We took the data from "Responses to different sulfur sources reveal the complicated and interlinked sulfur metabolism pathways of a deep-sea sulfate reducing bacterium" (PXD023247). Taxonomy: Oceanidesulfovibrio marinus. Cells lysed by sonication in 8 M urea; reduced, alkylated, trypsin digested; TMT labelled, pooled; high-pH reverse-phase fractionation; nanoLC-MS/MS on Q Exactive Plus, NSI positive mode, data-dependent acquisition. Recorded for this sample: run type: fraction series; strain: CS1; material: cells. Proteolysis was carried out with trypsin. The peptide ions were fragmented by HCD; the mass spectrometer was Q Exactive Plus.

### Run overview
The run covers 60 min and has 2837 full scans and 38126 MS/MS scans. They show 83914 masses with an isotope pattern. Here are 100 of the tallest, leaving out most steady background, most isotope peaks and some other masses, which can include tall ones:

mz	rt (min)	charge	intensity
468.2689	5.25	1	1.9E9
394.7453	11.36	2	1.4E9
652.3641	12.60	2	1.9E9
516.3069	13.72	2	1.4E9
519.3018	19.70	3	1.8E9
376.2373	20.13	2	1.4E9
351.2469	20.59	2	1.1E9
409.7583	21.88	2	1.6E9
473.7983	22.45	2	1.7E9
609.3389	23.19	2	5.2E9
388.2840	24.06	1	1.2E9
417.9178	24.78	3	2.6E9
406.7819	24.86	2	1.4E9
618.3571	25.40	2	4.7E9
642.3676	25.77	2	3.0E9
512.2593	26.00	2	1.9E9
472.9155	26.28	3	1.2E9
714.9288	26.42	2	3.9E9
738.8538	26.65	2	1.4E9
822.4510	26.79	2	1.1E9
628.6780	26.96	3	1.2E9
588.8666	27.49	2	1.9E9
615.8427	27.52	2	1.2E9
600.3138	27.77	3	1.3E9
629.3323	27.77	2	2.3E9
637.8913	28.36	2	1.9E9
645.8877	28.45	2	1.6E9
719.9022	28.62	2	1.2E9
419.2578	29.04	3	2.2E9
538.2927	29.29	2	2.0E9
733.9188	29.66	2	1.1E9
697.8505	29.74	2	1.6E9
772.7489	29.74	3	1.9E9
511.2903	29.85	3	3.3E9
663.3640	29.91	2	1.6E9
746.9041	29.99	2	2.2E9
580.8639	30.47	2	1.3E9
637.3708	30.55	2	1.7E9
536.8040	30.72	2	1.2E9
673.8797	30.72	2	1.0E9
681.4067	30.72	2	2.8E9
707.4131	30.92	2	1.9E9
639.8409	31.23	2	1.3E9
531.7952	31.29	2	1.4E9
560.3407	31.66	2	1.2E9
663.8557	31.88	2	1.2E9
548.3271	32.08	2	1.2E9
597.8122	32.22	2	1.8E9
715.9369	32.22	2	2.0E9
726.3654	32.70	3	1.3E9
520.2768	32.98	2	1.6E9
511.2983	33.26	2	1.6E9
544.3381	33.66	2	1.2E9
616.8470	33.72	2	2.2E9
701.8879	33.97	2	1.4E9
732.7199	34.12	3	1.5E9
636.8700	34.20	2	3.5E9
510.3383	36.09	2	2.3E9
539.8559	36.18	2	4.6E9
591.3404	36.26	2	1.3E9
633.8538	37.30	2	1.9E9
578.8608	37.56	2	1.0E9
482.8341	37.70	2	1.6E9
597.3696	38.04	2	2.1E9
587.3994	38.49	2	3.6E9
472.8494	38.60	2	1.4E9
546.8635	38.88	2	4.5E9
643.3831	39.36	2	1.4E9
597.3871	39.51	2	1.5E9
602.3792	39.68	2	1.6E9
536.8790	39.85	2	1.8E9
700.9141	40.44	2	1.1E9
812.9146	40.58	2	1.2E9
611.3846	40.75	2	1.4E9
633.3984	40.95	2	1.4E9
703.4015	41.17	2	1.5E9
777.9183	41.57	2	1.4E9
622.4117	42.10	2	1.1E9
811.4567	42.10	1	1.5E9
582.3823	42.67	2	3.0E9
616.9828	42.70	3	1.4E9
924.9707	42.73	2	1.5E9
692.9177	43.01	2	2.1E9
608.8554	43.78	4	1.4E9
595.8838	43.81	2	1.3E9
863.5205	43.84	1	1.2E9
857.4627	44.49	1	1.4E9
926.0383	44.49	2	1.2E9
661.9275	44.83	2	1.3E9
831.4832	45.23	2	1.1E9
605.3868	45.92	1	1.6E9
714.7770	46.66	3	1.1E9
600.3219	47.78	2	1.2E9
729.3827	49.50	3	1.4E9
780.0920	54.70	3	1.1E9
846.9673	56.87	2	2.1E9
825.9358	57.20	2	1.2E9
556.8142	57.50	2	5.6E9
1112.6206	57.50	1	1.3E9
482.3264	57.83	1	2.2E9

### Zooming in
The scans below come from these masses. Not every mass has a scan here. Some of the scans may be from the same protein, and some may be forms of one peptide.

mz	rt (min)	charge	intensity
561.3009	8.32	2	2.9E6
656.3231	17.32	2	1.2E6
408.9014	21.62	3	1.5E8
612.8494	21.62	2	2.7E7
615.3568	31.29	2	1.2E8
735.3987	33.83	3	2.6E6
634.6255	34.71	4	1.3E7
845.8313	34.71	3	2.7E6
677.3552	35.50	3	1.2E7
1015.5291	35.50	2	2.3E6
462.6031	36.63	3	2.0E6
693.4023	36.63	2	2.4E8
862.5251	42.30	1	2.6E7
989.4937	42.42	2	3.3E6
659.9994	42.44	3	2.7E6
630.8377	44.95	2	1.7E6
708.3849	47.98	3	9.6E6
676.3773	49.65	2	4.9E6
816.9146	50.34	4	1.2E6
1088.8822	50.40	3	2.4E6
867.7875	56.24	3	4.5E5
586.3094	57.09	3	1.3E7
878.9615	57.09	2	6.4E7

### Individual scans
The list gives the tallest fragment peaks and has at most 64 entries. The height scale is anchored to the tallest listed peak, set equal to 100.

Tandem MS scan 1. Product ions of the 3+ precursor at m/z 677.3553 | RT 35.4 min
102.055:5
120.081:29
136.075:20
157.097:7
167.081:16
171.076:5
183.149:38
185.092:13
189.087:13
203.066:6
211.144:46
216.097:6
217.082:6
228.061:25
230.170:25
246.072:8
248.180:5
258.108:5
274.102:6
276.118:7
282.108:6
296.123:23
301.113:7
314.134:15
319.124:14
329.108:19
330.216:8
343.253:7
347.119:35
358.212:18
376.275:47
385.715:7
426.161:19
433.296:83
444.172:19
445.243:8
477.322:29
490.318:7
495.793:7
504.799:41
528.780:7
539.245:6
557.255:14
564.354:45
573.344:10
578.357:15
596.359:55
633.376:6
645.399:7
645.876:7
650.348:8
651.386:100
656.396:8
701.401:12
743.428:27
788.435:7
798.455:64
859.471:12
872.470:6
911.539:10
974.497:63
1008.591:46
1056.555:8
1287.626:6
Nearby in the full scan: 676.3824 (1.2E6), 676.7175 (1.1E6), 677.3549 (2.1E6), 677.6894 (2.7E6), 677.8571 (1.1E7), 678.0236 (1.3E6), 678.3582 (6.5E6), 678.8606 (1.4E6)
Match: [+229.1629]-LTEQSADPSEFYGK[+229.1629]
Reliability: 99%
What each peak is: Imm-E (102.055), Imm-F (120.081), Imm-Y (136.075), cleaved tag (230.170), int SAD (274.102), int PSE-H2O (296.123), int PSE (314.134), b1 (343.253), y1 (376.275), y2 (433.296), y7²⁺ (528.780), b3 (573.344), y3 (596.359), b4 (701.401), y4 (743.428), b5 (788.435), b6 (859.471), y5 (872.470), b7 (974.497), y7 (1056.555), b10 (1287.626)

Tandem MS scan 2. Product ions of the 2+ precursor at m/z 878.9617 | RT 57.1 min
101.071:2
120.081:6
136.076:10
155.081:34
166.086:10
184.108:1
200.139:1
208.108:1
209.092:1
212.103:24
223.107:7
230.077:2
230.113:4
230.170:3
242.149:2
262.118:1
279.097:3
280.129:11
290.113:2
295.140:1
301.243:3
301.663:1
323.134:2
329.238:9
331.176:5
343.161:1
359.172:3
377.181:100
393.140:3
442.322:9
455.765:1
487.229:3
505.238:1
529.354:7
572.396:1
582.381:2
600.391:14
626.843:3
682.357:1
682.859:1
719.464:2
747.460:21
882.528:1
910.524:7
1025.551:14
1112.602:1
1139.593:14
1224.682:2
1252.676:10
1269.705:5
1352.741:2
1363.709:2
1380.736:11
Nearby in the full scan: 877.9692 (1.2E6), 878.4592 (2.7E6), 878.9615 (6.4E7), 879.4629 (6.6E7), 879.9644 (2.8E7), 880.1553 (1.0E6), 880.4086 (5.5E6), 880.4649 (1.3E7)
Match: [+229.1629]-VISAFYDNLQPGGF
Reliability: 99%
What each peak is: Imm-Q (101.071), Imm-F (120.081), Imm-Y (136.076), int PG (155.081), y1 (166.086), int PGG (212.103), y2 (223.107), int DN (230.077), cleaved tag (230.170), int LQ (242.149), y3-H2O (262.118), int YD (279.097), y3 (280.129), a1 (301.243), b1 (329.238), int DNL (343.161), y4-H2O (359.172), y4 (377.181), int YDN (393.140), b2 (442.322), y5 (505.238), b3 (529.354), a4 (572.396), b4-H2O (582.381), b4 (600.391), a5 (719.464), b5 (747.460), a6 (882.528), b6 (910.524), b7 (1025.551), b8 (1139.593), a9 (1224.682), b9 (1252.676), a10 (1352.741), b10-NH3 (1363.709), b10 (1380.736)

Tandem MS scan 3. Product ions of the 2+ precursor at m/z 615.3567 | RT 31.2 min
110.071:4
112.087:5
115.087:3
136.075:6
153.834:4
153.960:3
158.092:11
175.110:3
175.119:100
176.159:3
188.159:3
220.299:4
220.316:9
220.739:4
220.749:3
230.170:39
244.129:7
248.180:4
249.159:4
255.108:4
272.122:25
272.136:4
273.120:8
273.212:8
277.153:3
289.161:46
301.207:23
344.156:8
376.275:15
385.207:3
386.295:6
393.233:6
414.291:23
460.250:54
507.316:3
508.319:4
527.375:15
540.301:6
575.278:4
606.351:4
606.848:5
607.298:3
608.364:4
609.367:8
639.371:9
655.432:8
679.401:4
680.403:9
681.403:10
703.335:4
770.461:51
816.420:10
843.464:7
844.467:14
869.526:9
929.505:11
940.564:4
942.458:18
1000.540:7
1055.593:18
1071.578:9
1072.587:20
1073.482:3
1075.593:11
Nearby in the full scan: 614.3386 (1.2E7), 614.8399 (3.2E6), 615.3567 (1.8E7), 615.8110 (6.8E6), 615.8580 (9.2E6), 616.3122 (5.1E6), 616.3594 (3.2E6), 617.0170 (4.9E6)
Match: [+229.1629]-AILQDVADR
Reliability: 99%
What each peak is: Imm-R-NH3 (112.087), y1-NH3 (158.092), y1 (175.119), cleaved tag (230.170), y2-H2O (272.136), y2-NH3 (273.120), a1 (273.212), b1 (301.207), y3-NH3 (344.156), a2 (386.295), b2 (414.291), y4 (460.250), b3 (527.375), y5 (575.278), precursor-H2O²⁺ (606.351), precursor-H2O²⁺ iso1 (606.848), b4 (655.432), y6 (703.335), b5 (770.461), y7 (816.420), b6 (869.526), y8 (929.505), b7 (940.564), b8 (1055.593)

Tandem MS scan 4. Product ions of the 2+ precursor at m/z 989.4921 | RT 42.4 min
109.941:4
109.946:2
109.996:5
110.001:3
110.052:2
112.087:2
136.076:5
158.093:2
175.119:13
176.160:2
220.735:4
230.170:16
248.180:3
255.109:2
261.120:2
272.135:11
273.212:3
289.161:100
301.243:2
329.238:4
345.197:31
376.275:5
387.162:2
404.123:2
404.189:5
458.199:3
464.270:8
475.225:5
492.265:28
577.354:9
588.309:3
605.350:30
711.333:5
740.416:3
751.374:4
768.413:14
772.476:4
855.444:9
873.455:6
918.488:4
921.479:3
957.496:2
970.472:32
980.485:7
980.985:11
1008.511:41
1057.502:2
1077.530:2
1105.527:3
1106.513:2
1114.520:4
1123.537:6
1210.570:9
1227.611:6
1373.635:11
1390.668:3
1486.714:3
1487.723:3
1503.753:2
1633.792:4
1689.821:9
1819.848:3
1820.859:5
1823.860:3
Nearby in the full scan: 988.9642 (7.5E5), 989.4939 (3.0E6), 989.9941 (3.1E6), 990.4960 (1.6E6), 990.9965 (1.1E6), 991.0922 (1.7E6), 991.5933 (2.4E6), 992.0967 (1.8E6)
Match: [+229.1629]-DFIYSN[+0.9840]SGIYIADNR
Reliability: 99%
What each peak is: Imm-R-NH3 (112.087), Imm-Y (136.076), y1-NH3 (158.093), y1 (175.119), cleaved tag (230.170), y2-NH3 (272.135), y2 (289.161), b1 (345.197), y3-NH3 (387.162), y3 (404.189), y4-NH3 (458.199), a2 (464.270), y4 (475.225), b2 (492.265), a3 (577.354), y5 (588.309), b3 (605.350), a4 (740.416), y6 (751.374), b4 (768.413), b5 (855.444), y8 (921.479), b6 (970.472), precursor-H2O²⁺ (980.485), precursor-NH3²⁺ (980.985), y9 (1008.511), b7 (1057.502), y10-H2O (1105.527), y10-NH3 (1106.513), b8 (1114.520), y10 (1123.537), y11 (1210.570), b9 (1227.611), y12 (1373.635), b10 (1390.668), y13 (1486.714), y13 iso1 (1487.723), b11 (1503.753), y14 (1633.792), b13 (1689.821)

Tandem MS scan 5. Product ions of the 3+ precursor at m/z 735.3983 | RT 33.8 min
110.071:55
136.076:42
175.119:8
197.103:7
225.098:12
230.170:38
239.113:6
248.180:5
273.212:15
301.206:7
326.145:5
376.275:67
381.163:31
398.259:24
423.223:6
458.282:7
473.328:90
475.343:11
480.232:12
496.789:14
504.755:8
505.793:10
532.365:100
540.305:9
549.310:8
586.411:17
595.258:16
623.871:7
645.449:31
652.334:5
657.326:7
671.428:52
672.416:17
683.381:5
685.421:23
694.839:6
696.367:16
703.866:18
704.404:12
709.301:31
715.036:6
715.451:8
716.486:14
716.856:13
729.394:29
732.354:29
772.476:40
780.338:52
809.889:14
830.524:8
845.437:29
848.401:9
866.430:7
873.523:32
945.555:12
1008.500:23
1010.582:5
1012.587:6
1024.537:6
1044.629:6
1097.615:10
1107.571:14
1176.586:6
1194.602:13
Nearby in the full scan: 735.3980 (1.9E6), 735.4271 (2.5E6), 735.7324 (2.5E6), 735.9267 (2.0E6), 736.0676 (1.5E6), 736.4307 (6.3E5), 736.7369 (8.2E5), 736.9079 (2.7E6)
Match: [+229.1629]-AMANDLYVSHTGELPK[+229.1629]
Reliability: 99%
What each peak is: Imm-H (110.071), Imm-Y (136.076), int SH-CO (197.103), int SH (225.098), cleaved tag (230.170), int HT (239.113), a1 (273.212), b1 (301.206), int SHT (326.145), y1 (376.275), y2 (473.328), y7-H2O²⁺ (496.789), y7²⁺ (505.793), y8-H2O²⁺ (540.305), y8²⁺ (549.310), y3 (586.411), b10-H2O²⁺ (657.326), y4 (715.451), b11²⁺ (716.856), precursor-H2O³⁺ (729.394), b5 (732.354), y5 (772.476), b13²⁺ (809.889), b6 (845.437), b14²⁺ (866.430), y6 (873.523), b7 (1008.500), y7 (1010.582), y8 (1097.615), b8 (1107.571), b9-H2O (1176.586), b9 (1194.602)

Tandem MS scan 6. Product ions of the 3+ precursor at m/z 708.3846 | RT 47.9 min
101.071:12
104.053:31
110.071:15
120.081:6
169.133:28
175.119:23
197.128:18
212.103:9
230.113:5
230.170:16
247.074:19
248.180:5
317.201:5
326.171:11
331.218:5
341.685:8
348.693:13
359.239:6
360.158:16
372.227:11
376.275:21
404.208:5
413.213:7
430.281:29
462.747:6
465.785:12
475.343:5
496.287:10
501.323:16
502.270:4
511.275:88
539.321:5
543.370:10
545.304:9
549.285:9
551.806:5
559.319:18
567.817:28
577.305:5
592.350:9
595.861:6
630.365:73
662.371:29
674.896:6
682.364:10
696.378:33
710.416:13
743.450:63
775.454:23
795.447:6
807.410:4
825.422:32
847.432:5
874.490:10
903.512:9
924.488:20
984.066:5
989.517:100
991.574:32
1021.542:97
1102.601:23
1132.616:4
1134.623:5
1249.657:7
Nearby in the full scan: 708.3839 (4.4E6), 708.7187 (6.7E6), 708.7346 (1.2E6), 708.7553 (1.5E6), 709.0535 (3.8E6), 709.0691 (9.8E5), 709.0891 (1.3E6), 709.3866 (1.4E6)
Match: [+229.1629]-TVAELMDLPVEHEAALR
Reliability: 99%
What each peak is: Imm-M (104.053), Imm-H (110.071), int PV-CO (169.133), y1 (175.119), int PV (197.128), cleaved tag (230.170), int MD (247.074), int DLP (326.171), b1 (331.218), y6²⁺ (348.693), y3 (359.239), int LMD (360.158), y7-H2O²⁺ (404.208), y7²⁺ (413.213), y8²⁺ (462.747), b3 (501.323), y9-H2O²⁺ (502.270), y9²⁺ (511.275), y5 (559.319), y10²⁺ (567.817), b4 (630.365), y6 (696.378), b5 (743.450), y7-H2O (807.410), y7 (825.422), b13²⁺ (847.432), b6 (874.490), y8 (924.488), b7 (989.517), y9 (1021.542), b8 (1102.601), y10 (1134.623), y11 (1249.657)
Another precursor seems to contribute: [+229.1629]-FGDLLQTQPVIHGLAER, charge 3, m/z 708.40; its peaks: y5 (545.304), b3 (549.285), b4 (662.371), y6 (682.364), b5 (775.454), y7 (795.447), b6 (903.512), y9 (991.574), b8 (1132.616)

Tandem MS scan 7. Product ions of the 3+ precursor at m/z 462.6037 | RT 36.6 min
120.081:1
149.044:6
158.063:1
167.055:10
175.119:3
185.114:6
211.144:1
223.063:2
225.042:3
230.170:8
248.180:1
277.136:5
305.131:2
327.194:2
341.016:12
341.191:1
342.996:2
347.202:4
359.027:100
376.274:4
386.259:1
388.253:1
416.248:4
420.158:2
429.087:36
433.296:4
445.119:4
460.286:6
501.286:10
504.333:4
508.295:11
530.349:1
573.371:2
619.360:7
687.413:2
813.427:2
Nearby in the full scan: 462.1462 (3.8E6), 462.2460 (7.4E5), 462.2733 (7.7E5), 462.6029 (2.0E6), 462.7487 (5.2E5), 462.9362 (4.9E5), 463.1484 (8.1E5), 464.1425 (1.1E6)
Match: [+229.1629]-GVDPTNILTAR
Reliability: 90%
What each peak is: y1 (175.119), cleaved tag (230.170), y3 (347.202), b2 (386.259), y4 (460.286), b3 (501.286), y5 (573.371), y6 (687.413), b6 (813.427)

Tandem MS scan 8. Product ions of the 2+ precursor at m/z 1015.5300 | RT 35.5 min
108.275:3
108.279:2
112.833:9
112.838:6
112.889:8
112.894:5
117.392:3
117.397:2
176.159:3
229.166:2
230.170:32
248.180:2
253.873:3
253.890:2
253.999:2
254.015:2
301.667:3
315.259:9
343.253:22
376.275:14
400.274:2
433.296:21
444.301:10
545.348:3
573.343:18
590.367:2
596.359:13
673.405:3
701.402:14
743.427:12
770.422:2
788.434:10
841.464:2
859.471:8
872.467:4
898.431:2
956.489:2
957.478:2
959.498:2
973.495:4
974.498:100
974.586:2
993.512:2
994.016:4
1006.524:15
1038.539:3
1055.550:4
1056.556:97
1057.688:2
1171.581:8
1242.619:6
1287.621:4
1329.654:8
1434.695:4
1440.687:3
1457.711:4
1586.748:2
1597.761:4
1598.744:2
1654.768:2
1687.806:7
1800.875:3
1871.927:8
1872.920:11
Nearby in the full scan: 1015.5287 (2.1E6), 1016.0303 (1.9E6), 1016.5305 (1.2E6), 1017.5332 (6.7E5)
The same neutral mass as scan 1, at another charge and at about the same time. Shared peaks include that scan's b7, b10, y1, y2, y3, y4, y5 and y7.
Match: [+229.1629]-LTEQSADPSEFYGK[+229.1629]
Reliability: 99%
What each peak is: cleaved tag (230.170), a1 (315.259), b1 (343.253), y1 (376.275), y2 (433.296), b2 (444.301), a3 (545.348), b3 (573.343), y3 (596.359), a4 (673.405), b4 (701.402), y4 (743.427), b5-H2O (770.422), b5 (788.434), b6-H2O (841.464), b6 (859.471), y5 (872.467), b7-H2O (956.489), b7-NH3 (957.478), y6 (959.498), b7 (974.498), precursor-H2O²⁺ (1006.524), y7-H2O (1038.539), y7 (1056.556), y8 (1171.581), y9 (1242.619), b10 (1287.621), y10 (1329.654), b11 (1434.695), y11-NH3 (1440.687), y11 (1457.711), y12 (1586.748), b12 (1597.761), b13 (1654.768), y13 (1687.806)

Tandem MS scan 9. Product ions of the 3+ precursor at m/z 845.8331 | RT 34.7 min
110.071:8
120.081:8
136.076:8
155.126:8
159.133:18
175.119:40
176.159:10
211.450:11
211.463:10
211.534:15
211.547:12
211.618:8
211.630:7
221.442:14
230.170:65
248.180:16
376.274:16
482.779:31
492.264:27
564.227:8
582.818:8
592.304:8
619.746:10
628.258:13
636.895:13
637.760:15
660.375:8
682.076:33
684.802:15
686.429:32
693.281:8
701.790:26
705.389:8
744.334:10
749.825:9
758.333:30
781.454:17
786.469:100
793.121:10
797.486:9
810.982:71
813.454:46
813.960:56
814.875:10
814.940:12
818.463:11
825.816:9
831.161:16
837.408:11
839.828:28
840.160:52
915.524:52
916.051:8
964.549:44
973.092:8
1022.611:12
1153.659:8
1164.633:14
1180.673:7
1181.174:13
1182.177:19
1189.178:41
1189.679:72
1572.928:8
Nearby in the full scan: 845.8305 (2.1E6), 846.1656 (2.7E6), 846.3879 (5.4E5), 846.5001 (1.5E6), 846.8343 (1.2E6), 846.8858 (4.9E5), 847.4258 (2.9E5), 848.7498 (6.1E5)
Match: [+229.1629]-FDK[+229.1629]DAEVK[+229.1629]PIITTSAGR
Reliability: 99%
What each peak is: Imm-F (120.081), y1 (175.119), cleaved tag (230.170), b4²⁺ (482.779), b2 (492.264), b6²⁺ (582.818), y6 (592.304), y10²⁺ (636.895), y15³⁺ (682.076), y11²⁺ (686.429), y7 (705.389), y13²⁺ (786.469), b8²⁺ (810.982), precursor-H2O³⁺ (839.828), precursor-NH3³⁺ (840.160), y9 (915.524), b10²⁺ (916.051), b4 (964.549), y15²⁺ (1022.611), b6 (1164.633), b16²⁺ (1181.174)

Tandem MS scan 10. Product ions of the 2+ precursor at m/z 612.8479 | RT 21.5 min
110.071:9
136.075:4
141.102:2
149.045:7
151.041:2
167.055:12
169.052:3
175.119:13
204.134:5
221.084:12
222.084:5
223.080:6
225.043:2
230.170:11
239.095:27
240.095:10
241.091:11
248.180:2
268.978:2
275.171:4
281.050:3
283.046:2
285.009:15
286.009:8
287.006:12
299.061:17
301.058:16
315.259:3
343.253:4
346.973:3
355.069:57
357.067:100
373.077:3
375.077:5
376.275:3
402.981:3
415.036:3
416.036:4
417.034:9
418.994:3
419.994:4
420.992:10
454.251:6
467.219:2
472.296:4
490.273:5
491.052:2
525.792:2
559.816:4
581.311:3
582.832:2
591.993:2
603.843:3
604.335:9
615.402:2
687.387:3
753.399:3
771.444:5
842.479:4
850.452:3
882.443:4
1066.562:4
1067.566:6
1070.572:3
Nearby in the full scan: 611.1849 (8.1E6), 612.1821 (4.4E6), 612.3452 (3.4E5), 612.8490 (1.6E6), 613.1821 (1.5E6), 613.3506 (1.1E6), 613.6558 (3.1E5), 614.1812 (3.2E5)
Match: [+229.1629]-LEGLEAHAR
Reliability: 90%
What each peak is: Imm-H (110.071), y1 (175.119), cleaved tag (230.170), a1 (315.259), b1 (343.253), y4 (454.251), b2 (472.296), b7²⁺ (490.273), b8²⁺ (525.792), precursor-H2O²⁺ (603.843), precursor-NH3²⁺ (604.335), y7 (753.399), b5 (771.444), b6 (842.479), y8 (882.443)

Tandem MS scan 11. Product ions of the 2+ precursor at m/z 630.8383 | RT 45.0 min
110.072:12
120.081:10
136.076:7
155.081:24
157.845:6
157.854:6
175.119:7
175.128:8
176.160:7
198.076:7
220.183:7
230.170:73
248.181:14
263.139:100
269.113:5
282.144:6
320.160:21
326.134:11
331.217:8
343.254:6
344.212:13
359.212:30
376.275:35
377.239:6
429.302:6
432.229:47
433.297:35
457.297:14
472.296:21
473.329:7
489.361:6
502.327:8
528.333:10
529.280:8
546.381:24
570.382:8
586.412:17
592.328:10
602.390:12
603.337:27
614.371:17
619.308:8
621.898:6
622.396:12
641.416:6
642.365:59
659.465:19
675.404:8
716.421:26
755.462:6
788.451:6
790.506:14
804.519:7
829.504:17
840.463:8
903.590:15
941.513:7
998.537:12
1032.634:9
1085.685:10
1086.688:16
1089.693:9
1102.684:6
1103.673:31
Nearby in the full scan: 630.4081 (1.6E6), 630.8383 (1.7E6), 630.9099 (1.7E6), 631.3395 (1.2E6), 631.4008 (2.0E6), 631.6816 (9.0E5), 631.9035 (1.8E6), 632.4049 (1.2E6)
Match: [+229.1629]-SDPLPTTGPF
Reliability: 99%
What each peak is: Imm-F (120.081), cleaved tag (230.170), y2 (263.139), y3 (320.160), b2 (432.229), b3 (529.280), a4 (614.371), y6 (619.308), b4 (642.365), b6 (840.463), b7 (941.513), b8 (998.537)

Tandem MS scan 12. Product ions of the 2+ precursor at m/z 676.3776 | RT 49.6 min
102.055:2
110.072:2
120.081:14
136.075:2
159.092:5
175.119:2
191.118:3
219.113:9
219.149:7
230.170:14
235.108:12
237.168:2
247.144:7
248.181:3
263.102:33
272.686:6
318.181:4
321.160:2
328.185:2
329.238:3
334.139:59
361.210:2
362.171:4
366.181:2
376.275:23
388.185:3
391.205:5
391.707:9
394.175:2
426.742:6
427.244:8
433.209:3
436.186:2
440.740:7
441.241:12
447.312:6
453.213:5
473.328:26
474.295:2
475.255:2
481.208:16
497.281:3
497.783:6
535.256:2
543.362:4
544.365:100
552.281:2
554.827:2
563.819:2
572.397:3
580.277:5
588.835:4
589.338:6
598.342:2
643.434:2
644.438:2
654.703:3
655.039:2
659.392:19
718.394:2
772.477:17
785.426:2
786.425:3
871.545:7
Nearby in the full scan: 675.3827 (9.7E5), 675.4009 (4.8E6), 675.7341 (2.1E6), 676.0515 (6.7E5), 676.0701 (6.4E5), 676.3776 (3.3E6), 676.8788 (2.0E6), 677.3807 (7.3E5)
Match: DFAFVLDPAK[+229.1629]
Reliability: 99%
What each peak is: Imm-F (120.081), int FA-CO (191.118), int FA (219.113), int FV-CO (219.149), cleaved tag (230.170), a2 (235.108), int FV (247.144), b2 (263.102), int AFV (318.181), int VLD (328.185), b3 (334.139), int FAF (366.181), y1 (376.275), y2 (447.312), a4 (453.213), int FVLD (475.255), b4 (481.208), y3 (544.365), a5 (552.281), b5 (580.277), y4 (659.392), y5 (772.477), y6 (871.545)

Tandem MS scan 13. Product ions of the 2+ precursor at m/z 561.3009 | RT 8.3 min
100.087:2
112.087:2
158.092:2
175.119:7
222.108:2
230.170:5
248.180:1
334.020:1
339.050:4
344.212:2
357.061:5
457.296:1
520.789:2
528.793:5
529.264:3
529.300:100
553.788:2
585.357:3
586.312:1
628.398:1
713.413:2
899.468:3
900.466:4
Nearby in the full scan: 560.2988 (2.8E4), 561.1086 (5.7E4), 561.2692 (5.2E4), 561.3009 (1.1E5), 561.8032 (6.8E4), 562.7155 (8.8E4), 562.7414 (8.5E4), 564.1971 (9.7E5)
Match: [+229.1629]-NLQQSM[+15.9949]R
Reliability: 90%
What each peak is: Imm-R-NH3 (112.087), y1-NH3 (158.092), y1 (175.119), cleaved tag (230.170), b1 (344.212), b2 (457.296), precursor-CH4SO²⁺ (529.300), b3 (585.357), b4 (713.413)

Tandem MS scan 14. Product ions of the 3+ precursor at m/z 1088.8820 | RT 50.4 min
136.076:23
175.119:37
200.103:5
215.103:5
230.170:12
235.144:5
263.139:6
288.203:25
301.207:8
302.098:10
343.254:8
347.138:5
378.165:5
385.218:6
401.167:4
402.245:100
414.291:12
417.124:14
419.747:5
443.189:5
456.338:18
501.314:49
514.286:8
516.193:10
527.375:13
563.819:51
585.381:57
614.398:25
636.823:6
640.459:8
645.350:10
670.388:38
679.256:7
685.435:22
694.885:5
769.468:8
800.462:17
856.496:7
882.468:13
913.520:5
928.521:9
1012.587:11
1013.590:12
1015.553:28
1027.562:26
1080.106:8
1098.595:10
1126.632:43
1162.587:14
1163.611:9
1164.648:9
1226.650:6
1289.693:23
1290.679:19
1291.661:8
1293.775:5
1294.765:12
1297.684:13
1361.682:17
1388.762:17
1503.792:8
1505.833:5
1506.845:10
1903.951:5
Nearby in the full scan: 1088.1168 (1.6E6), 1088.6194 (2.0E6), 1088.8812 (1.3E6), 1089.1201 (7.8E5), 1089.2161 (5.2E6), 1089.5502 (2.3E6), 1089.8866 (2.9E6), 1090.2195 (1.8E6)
Match: [+229.1629]-LIEPSSGNVYVDGEDVAQM[+15.9949]SQDALVNLR
Reliability: 99%
What each peak is: Imm-Y (136.076), y1 (175.119), int AQ (200.103), int VD (215.103), cleaved tag (230.170), int VY-CO (235.144), int VY (263.139), y2 (288.203), int DGE (302.098), b1 (343.254), int AQM[+15.9949] (347.138), int YVD (378.165), y3-NH3 (385.218), int EPSS (401.167), y3 (402.245), int DGED (417.124), int PSSGN (443.189), b2 (456.338), y4 (501.314), b3 (585.381), y5 (614.398), y11-H2O²⁺ (636.823), y6 (685.435), b5 (769.468), y7 (800.462), b6 (856.496), b7 (913.520), y8 (928.521), y9 (1015.553), b8 (1027.562), y10-CH4SO (1098.595), b9 (1126.632), y10 (1162.587), y11-CH4SO (1226.650), b10 (1289.693), y12-CH4SO (1297.684), y12 (1361.682), b11 (1388.762), b12 (1503.792), b16 (1903.951)
Another precursor seems to contribute: [+229.1629]-AILLENEPAIPDGPEIVR, charge 2, m/z 1088.12; its peaks: b2 (414.291), b3 (527.375), b4 (640.459), y6 (670.388), y8 (882.468), b7 (1012.587), b12 (1505.833)

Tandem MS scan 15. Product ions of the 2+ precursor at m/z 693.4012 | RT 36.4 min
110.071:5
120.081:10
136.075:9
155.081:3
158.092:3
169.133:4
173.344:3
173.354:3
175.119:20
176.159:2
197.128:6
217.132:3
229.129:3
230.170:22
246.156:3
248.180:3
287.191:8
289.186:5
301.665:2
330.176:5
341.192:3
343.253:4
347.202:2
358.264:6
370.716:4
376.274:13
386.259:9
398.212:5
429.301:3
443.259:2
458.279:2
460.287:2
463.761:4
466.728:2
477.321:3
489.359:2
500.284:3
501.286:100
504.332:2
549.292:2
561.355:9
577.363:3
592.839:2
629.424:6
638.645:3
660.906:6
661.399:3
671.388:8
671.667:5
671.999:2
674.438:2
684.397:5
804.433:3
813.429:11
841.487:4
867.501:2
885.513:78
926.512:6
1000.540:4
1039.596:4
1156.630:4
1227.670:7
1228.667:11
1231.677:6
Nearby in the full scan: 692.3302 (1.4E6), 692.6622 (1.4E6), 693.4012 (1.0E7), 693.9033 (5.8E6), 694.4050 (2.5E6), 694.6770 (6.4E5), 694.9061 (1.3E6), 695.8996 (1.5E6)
The same neutral mass as scan 7, at another charge and at about the same time. The peaks in common include scan 7's b2, b3, b6, y1, y3 and y4.
Match: [+229.1629]-GVDPTNILTAR
Reliability: 99%
What each peak is: y1-NH3 (158.092), y1 (175.119), y2-NH3 (229.129), cleaved tag (230.170), y2 (246.156), b1 (287.191), y3-NH3 (330.176), y3 (347.202), a2 (358.264), b2 (386.259), y8²⁺ (443.259), y4 (460.287), b3 (501.286), precursor-H2O²⁺ (684.397), b6 (813.429), y8-H2O (867.501), y8 (885.513), b7 (926.512), y9 (1000.540), b8 (1039.596)

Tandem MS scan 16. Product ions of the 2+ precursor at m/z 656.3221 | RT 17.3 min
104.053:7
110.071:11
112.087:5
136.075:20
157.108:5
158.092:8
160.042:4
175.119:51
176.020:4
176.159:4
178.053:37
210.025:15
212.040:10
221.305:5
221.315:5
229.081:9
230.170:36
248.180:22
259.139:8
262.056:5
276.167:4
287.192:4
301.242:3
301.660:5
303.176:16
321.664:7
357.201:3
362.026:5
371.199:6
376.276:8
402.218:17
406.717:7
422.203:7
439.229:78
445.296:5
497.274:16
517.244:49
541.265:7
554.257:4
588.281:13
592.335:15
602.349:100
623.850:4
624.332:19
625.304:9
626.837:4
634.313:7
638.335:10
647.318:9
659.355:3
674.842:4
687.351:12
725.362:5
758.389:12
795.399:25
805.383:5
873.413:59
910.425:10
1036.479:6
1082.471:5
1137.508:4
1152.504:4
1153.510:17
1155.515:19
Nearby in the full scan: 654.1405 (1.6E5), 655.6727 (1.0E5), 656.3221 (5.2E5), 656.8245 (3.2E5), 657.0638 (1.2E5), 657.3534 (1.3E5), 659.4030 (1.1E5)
Match: [+229.1629]-GDDAVADYTR
Reliability: 99%
What each peak is: Imm-R-NH3 (112.087), Imm-Y (136.075), y1-H2O (157.108), y1-NH3 (158.092), y1 (175.119), cleaved tag (230.170), y2-NH3 (259.139), y2 (276.167), b1 (287.192), b2 (402.218), y3-NH3 (422.203), y3 (439.229), b3 (517.244), y4 (554.257), b4 (588.281), precursor-H2O²⁺ (647.318), a5 (659.355), b5 (687.351), b6 (758.389), y7 (795.399), b7 (873.413), y8 (910.425), b8 (1036.479)

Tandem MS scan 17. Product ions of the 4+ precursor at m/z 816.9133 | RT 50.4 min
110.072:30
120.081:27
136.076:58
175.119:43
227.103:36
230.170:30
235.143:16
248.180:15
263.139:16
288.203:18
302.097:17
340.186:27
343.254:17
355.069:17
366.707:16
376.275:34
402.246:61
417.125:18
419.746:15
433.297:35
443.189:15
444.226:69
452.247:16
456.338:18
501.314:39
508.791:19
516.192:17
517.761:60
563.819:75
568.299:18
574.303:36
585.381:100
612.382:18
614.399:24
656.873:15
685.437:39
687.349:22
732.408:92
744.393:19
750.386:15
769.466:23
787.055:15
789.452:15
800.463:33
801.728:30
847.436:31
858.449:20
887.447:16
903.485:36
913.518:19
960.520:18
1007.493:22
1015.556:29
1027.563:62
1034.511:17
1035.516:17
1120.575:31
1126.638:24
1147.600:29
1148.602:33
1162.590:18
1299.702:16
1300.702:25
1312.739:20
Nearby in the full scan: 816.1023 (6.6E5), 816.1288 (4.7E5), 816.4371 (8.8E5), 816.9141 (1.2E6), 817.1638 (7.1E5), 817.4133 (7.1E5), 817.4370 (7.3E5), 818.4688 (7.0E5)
The same neutral mass as scan 14, at another charge and at about the same time. Shared peaks include scan 14's y2, y3, y4, y5, y6, y7, y9 and y10.
Match: [+229.1629]-LIEPSSGNVYVDGEDVAQM[+15.9949]SQDALVNLR
Reliability: 99%
What each peak is: Imm-Y (136.076), y1 (175.119), cleaved tag (230.170), y2 (288.203), int DGE (302.097), int IEP (340.186), b1 (343.254), y3 (402.246), int DGED (417.125), int PSSGN (443.189), b2 (456.338), y4 (501.314), b3 (585.381), y5 (614.399), y6 (685.437), b5 (769.466), y7 (800.463), b7 (913.518), y9 (1015.556), b8 (1027.563), b9 (1126.638), y10 (1162.590)

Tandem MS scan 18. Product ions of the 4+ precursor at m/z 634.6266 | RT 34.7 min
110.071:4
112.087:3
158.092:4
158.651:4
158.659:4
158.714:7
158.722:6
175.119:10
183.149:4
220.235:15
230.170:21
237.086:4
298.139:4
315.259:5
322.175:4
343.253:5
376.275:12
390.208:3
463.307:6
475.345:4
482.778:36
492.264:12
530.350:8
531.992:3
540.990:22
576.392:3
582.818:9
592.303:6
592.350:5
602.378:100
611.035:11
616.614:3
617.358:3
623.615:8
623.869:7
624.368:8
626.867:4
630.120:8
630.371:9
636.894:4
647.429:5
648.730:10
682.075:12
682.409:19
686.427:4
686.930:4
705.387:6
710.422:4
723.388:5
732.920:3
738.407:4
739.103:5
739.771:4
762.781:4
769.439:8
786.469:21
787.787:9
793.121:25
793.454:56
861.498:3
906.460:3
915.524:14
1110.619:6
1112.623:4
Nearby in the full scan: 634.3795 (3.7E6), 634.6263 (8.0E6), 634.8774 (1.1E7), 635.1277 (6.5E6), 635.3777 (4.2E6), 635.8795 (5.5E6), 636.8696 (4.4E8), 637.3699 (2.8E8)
The same neutral mass as scan 9, at another charge and at about the same time. Shared peaks include that scan's y1, y6, y7, y9, y10²⁺, y11²⁺, y13²⁺ and y15³⁺.
Match: [+229.1629]-FDK[+229.1629]DAEVK[+229.1629]PIITTSAGR
Reliability: 99%
What each peak is: Imm-R-NH3 (112.087), y1-NH3 (158.092), y1 (175.119), cleaved tag (230.170), y4 (390.208), b4²⁺ (482.778), b2 (492.264), b8³⁺ (540.990), b6²⁺ (582.818), y6 (592.303), b10³⁺ (611.035), precursor-H2O⁴⁺ (630.120), precursor-NH3⁴⁺ (630.371), y10²⁺ (636.894), b11³⁺ (648.730), y15³⁺ (682.075), b12³⁺ (682.409), y11²⁺ (686.427), y11²⁺ iso1 (686.930), y7 (705.387), y13²⁺ (786.469), b16³⁺ (787.787), y9 (915.524)

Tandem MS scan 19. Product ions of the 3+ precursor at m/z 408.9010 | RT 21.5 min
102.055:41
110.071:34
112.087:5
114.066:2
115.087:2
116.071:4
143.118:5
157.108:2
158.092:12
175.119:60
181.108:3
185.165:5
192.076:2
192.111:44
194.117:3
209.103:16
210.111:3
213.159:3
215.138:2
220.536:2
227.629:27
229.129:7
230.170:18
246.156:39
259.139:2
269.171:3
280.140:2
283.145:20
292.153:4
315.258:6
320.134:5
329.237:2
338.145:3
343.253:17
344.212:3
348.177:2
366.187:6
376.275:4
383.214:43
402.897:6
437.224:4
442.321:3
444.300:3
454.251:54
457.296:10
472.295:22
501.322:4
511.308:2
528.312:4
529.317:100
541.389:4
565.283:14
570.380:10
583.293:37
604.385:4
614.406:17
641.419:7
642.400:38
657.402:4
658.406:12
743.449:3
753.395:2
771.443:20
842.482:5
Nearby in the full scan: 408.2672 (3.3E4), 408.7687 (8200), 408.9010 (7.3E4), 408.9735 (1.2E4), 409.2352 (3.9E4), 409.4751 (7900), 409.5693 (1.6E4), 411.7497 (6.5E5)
Same neutral mass as scan 10, at another charge and at about the same time. Shared peaks include that scan's b1, b2, b5, b6, y1, y4 and y7.
Match: [+229.1629]-LEGLEAHAR
Reliability: 99%
What each peak is: Imm-E (102.055), Imm-H (110.071), Imm-R-NH3 (112.087), y1-H2O (157.108), y1-NH3 (158.092), y1 (175.119), int AH-CO (181.108), y3²⁺ (192.111), int AH (209.103), y4²⁺ (227.629), y2-NH3 (229.129), cleaved tag (230.170), y2 (246.156), int AHA (280.140), y5-H2O²⁺ (283.145), y5²⁺ (292.153), a1 (315.258), int EAH-H2O (320.134), int EAH (338.145), b1 (343.253), y3-NH3 (366.187), y3 (383.214), precursor-H2O³⁺ (402.897), y4-NH3 (437.224), a2 (444.300), y4 (454.251), b2 (472.295), a3 (501.322), b3-H2O (511.308), b3 (529.317), y5-H2O (565.283), y5 (583.293), a4 (614.406), b4 (642.400), a5 (743.449), y7 (753.395), b5 (771.443), b6 (842.482)

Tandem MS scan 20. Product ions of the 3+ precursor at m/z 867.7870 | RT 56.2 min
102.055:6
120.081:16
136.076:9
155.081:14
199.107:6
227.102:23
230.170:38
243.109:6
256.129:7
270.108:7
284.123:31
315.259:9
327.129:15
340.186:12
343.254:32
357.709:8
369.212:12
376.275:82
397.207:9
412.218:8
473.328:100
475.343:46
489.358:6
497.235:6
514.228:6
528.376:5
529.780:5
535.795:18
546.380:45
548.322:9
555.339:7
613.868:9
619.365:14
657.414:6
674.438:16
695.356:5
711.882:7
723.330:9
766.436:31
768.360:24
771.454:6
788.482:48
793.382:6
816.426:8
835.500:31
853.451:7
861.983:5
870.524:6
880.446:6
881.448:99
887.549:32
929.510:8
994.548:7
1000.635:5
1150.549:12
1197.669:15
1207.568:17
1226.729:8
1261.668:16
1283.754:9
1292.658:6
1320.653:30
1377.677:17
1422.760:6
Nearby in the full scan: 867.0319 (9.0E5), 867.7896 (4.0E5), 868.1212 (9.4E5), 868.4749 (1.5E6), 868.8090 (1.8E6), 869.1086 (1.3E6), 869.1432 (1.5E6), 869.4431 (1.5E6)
Match: [+229.1629]-VAGATSETTMPGPFDYAWLK[+229.1629] selected as M+1
Reliability: 25%
Alternative assignments: something unlisted, probability 75%
What each peak is: Imm-E (102.055), Imm-F (120.081), Imm-Y (136.076), cleaved tag (230.170), y1 (376.275), y2 (489.358), y10²⁺ (711.882), y10 (1422.760)

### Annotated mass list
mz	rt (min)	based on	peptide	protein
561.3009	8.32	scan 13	[+229.1629]-NLQQSM[+15.9949]R	Chemotaxis protein (A0A6P1ZBX9)
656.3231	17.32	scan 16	[+229.1629]-GDDAVADYTR	hisD
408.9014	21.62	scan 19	[+229.1629]-LEGLEAHAR	hisD
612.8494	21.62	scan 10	[+229.1629]-LEGLEAHAR	hisD
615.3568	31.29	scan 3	[+229.1629]-AILQDVADR	hisD
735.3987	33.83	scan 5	[+229.1629]-AMANDLYVSHTGELPK[+229.1629]	Glucan biosynthesis protein D (A0ABX6NCQ1)
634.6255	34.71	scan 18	[+229.1629]-FDK[+229.1629]DAEVK[+229.1629]PIITTSAGR	Glucan biosynthesis protein D (A0ABX6NCQ1)
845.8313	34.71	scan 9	[+229.1629]-FDK[+229.1629]DAEVK[+229.1629]PIITTSAGR	Glucan biosynthesis protein D (A0ABX6NCQ1)
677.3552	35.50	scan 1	[+229.1629]-LTEQSADPSEFYGK[+229.1629]	Chemotaxis protein (A0A6P1ZBX9)
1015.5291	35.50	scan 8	[+229.1629]-LTEQSADPSEFYGK[+229.1629]	Chemotaxis protein (A0A6P1ZBX9)
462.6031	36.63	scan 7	[+229.1629]-GVDPTNILTAR	proV
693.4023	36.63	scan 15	[+229.1629]-GVDPTNILTAR	proV
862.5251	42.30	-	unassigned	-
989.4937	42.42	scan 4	[+229.1629]-DFIYSN[+0.9840]SGIYIADNR	protein-glutamate O-methyltransferase (A0A6P1ZFV8)
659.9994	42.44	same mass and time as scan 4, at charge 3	[+229.1629]-DFIYSN[+0.9840]SGIYIADNR	protein-glutamate O-methyltransferase (A0A6P1ZFV8)
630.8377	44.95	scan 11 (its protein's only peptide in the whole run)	[+229.1629]-SDPLPTTGPF	Gamma-glutamylcyclotransferase (A0ABX6NCC8) (rests on one peptide)
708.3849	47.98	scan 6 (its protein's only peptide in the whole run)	[+229.1629]-TVAELMDLPVEHEAALR	Helix-turn-helix transcriptional regulator (A0ABX6NMZ7) (rests on one peptide)
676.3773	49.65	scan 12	DFAFVLDPAK[+229.1629]	proV
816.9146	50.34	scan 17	[+229.1629]-LIEPSSGNVYVDGEDVAQM[+15.9949]SQDALVNLR	proV
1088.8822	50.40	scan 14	[+229.1629]-LIEPSSGNVYVDGEDVAQM[+15.9949]SQDALVNLR	proV
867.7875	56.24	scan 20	[+229.1629]-VAGATSETTMPGPFDYAWLK[+229.1629] selected as M+1 (only a guess)	Glucan biosynthesis protein D (A0ABX6NCQ1), if the peptide is right
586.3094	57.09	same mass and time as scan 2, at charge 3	[+229.1629]-VISAFYDNLQPGGF	protein-glutamate O-methyltransferase (A0A6P1ZFV8)
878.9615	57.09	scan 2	[+229.1629]-VISAFYDNLQPGGF	protein-glutamate O-methyltransferase (A0A6P1ZFV8)

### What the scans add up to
- Scans 1, 8 and 13: 2 peptides of Chemotaxis protein (DQK91_20295, A0A6P1ZBX9). These scans cover residues 84-90 and 133-146 of its 513 residues.
- Scans 2 and 4: 2 peptides of protein-glutamate O-methyltransferase (DQK91_12875, A0A6P1ZFV8). These scans cover residues 27-41 and 248-261 of its 291 residues.
- Scans 3, 10, 16 and 19: 3 peptides of Histidinol dehydrogenase (hisD, A0ABX6NEK1). These scans cover residues 37-55 and 423-431 of its 439 residues.
- Scans 5, 9 and 18: 2 peptides of Glucan biosynthesis protein D (E8L03_05290, A0ABX6NCQ1). These scans cover residues 53-68 and 451-467 of its 536 residues. Scan 20 may belong here too.
- Scans 7, 12, 14, 15 and 17: 3 peptides of Glycine betaine/L-proline ABC transporter ATP-binding protein ProV (proV, A0ABX6NLA9). These scans cover residues 77-104, 267-277 and 308-317 of its 406 residues.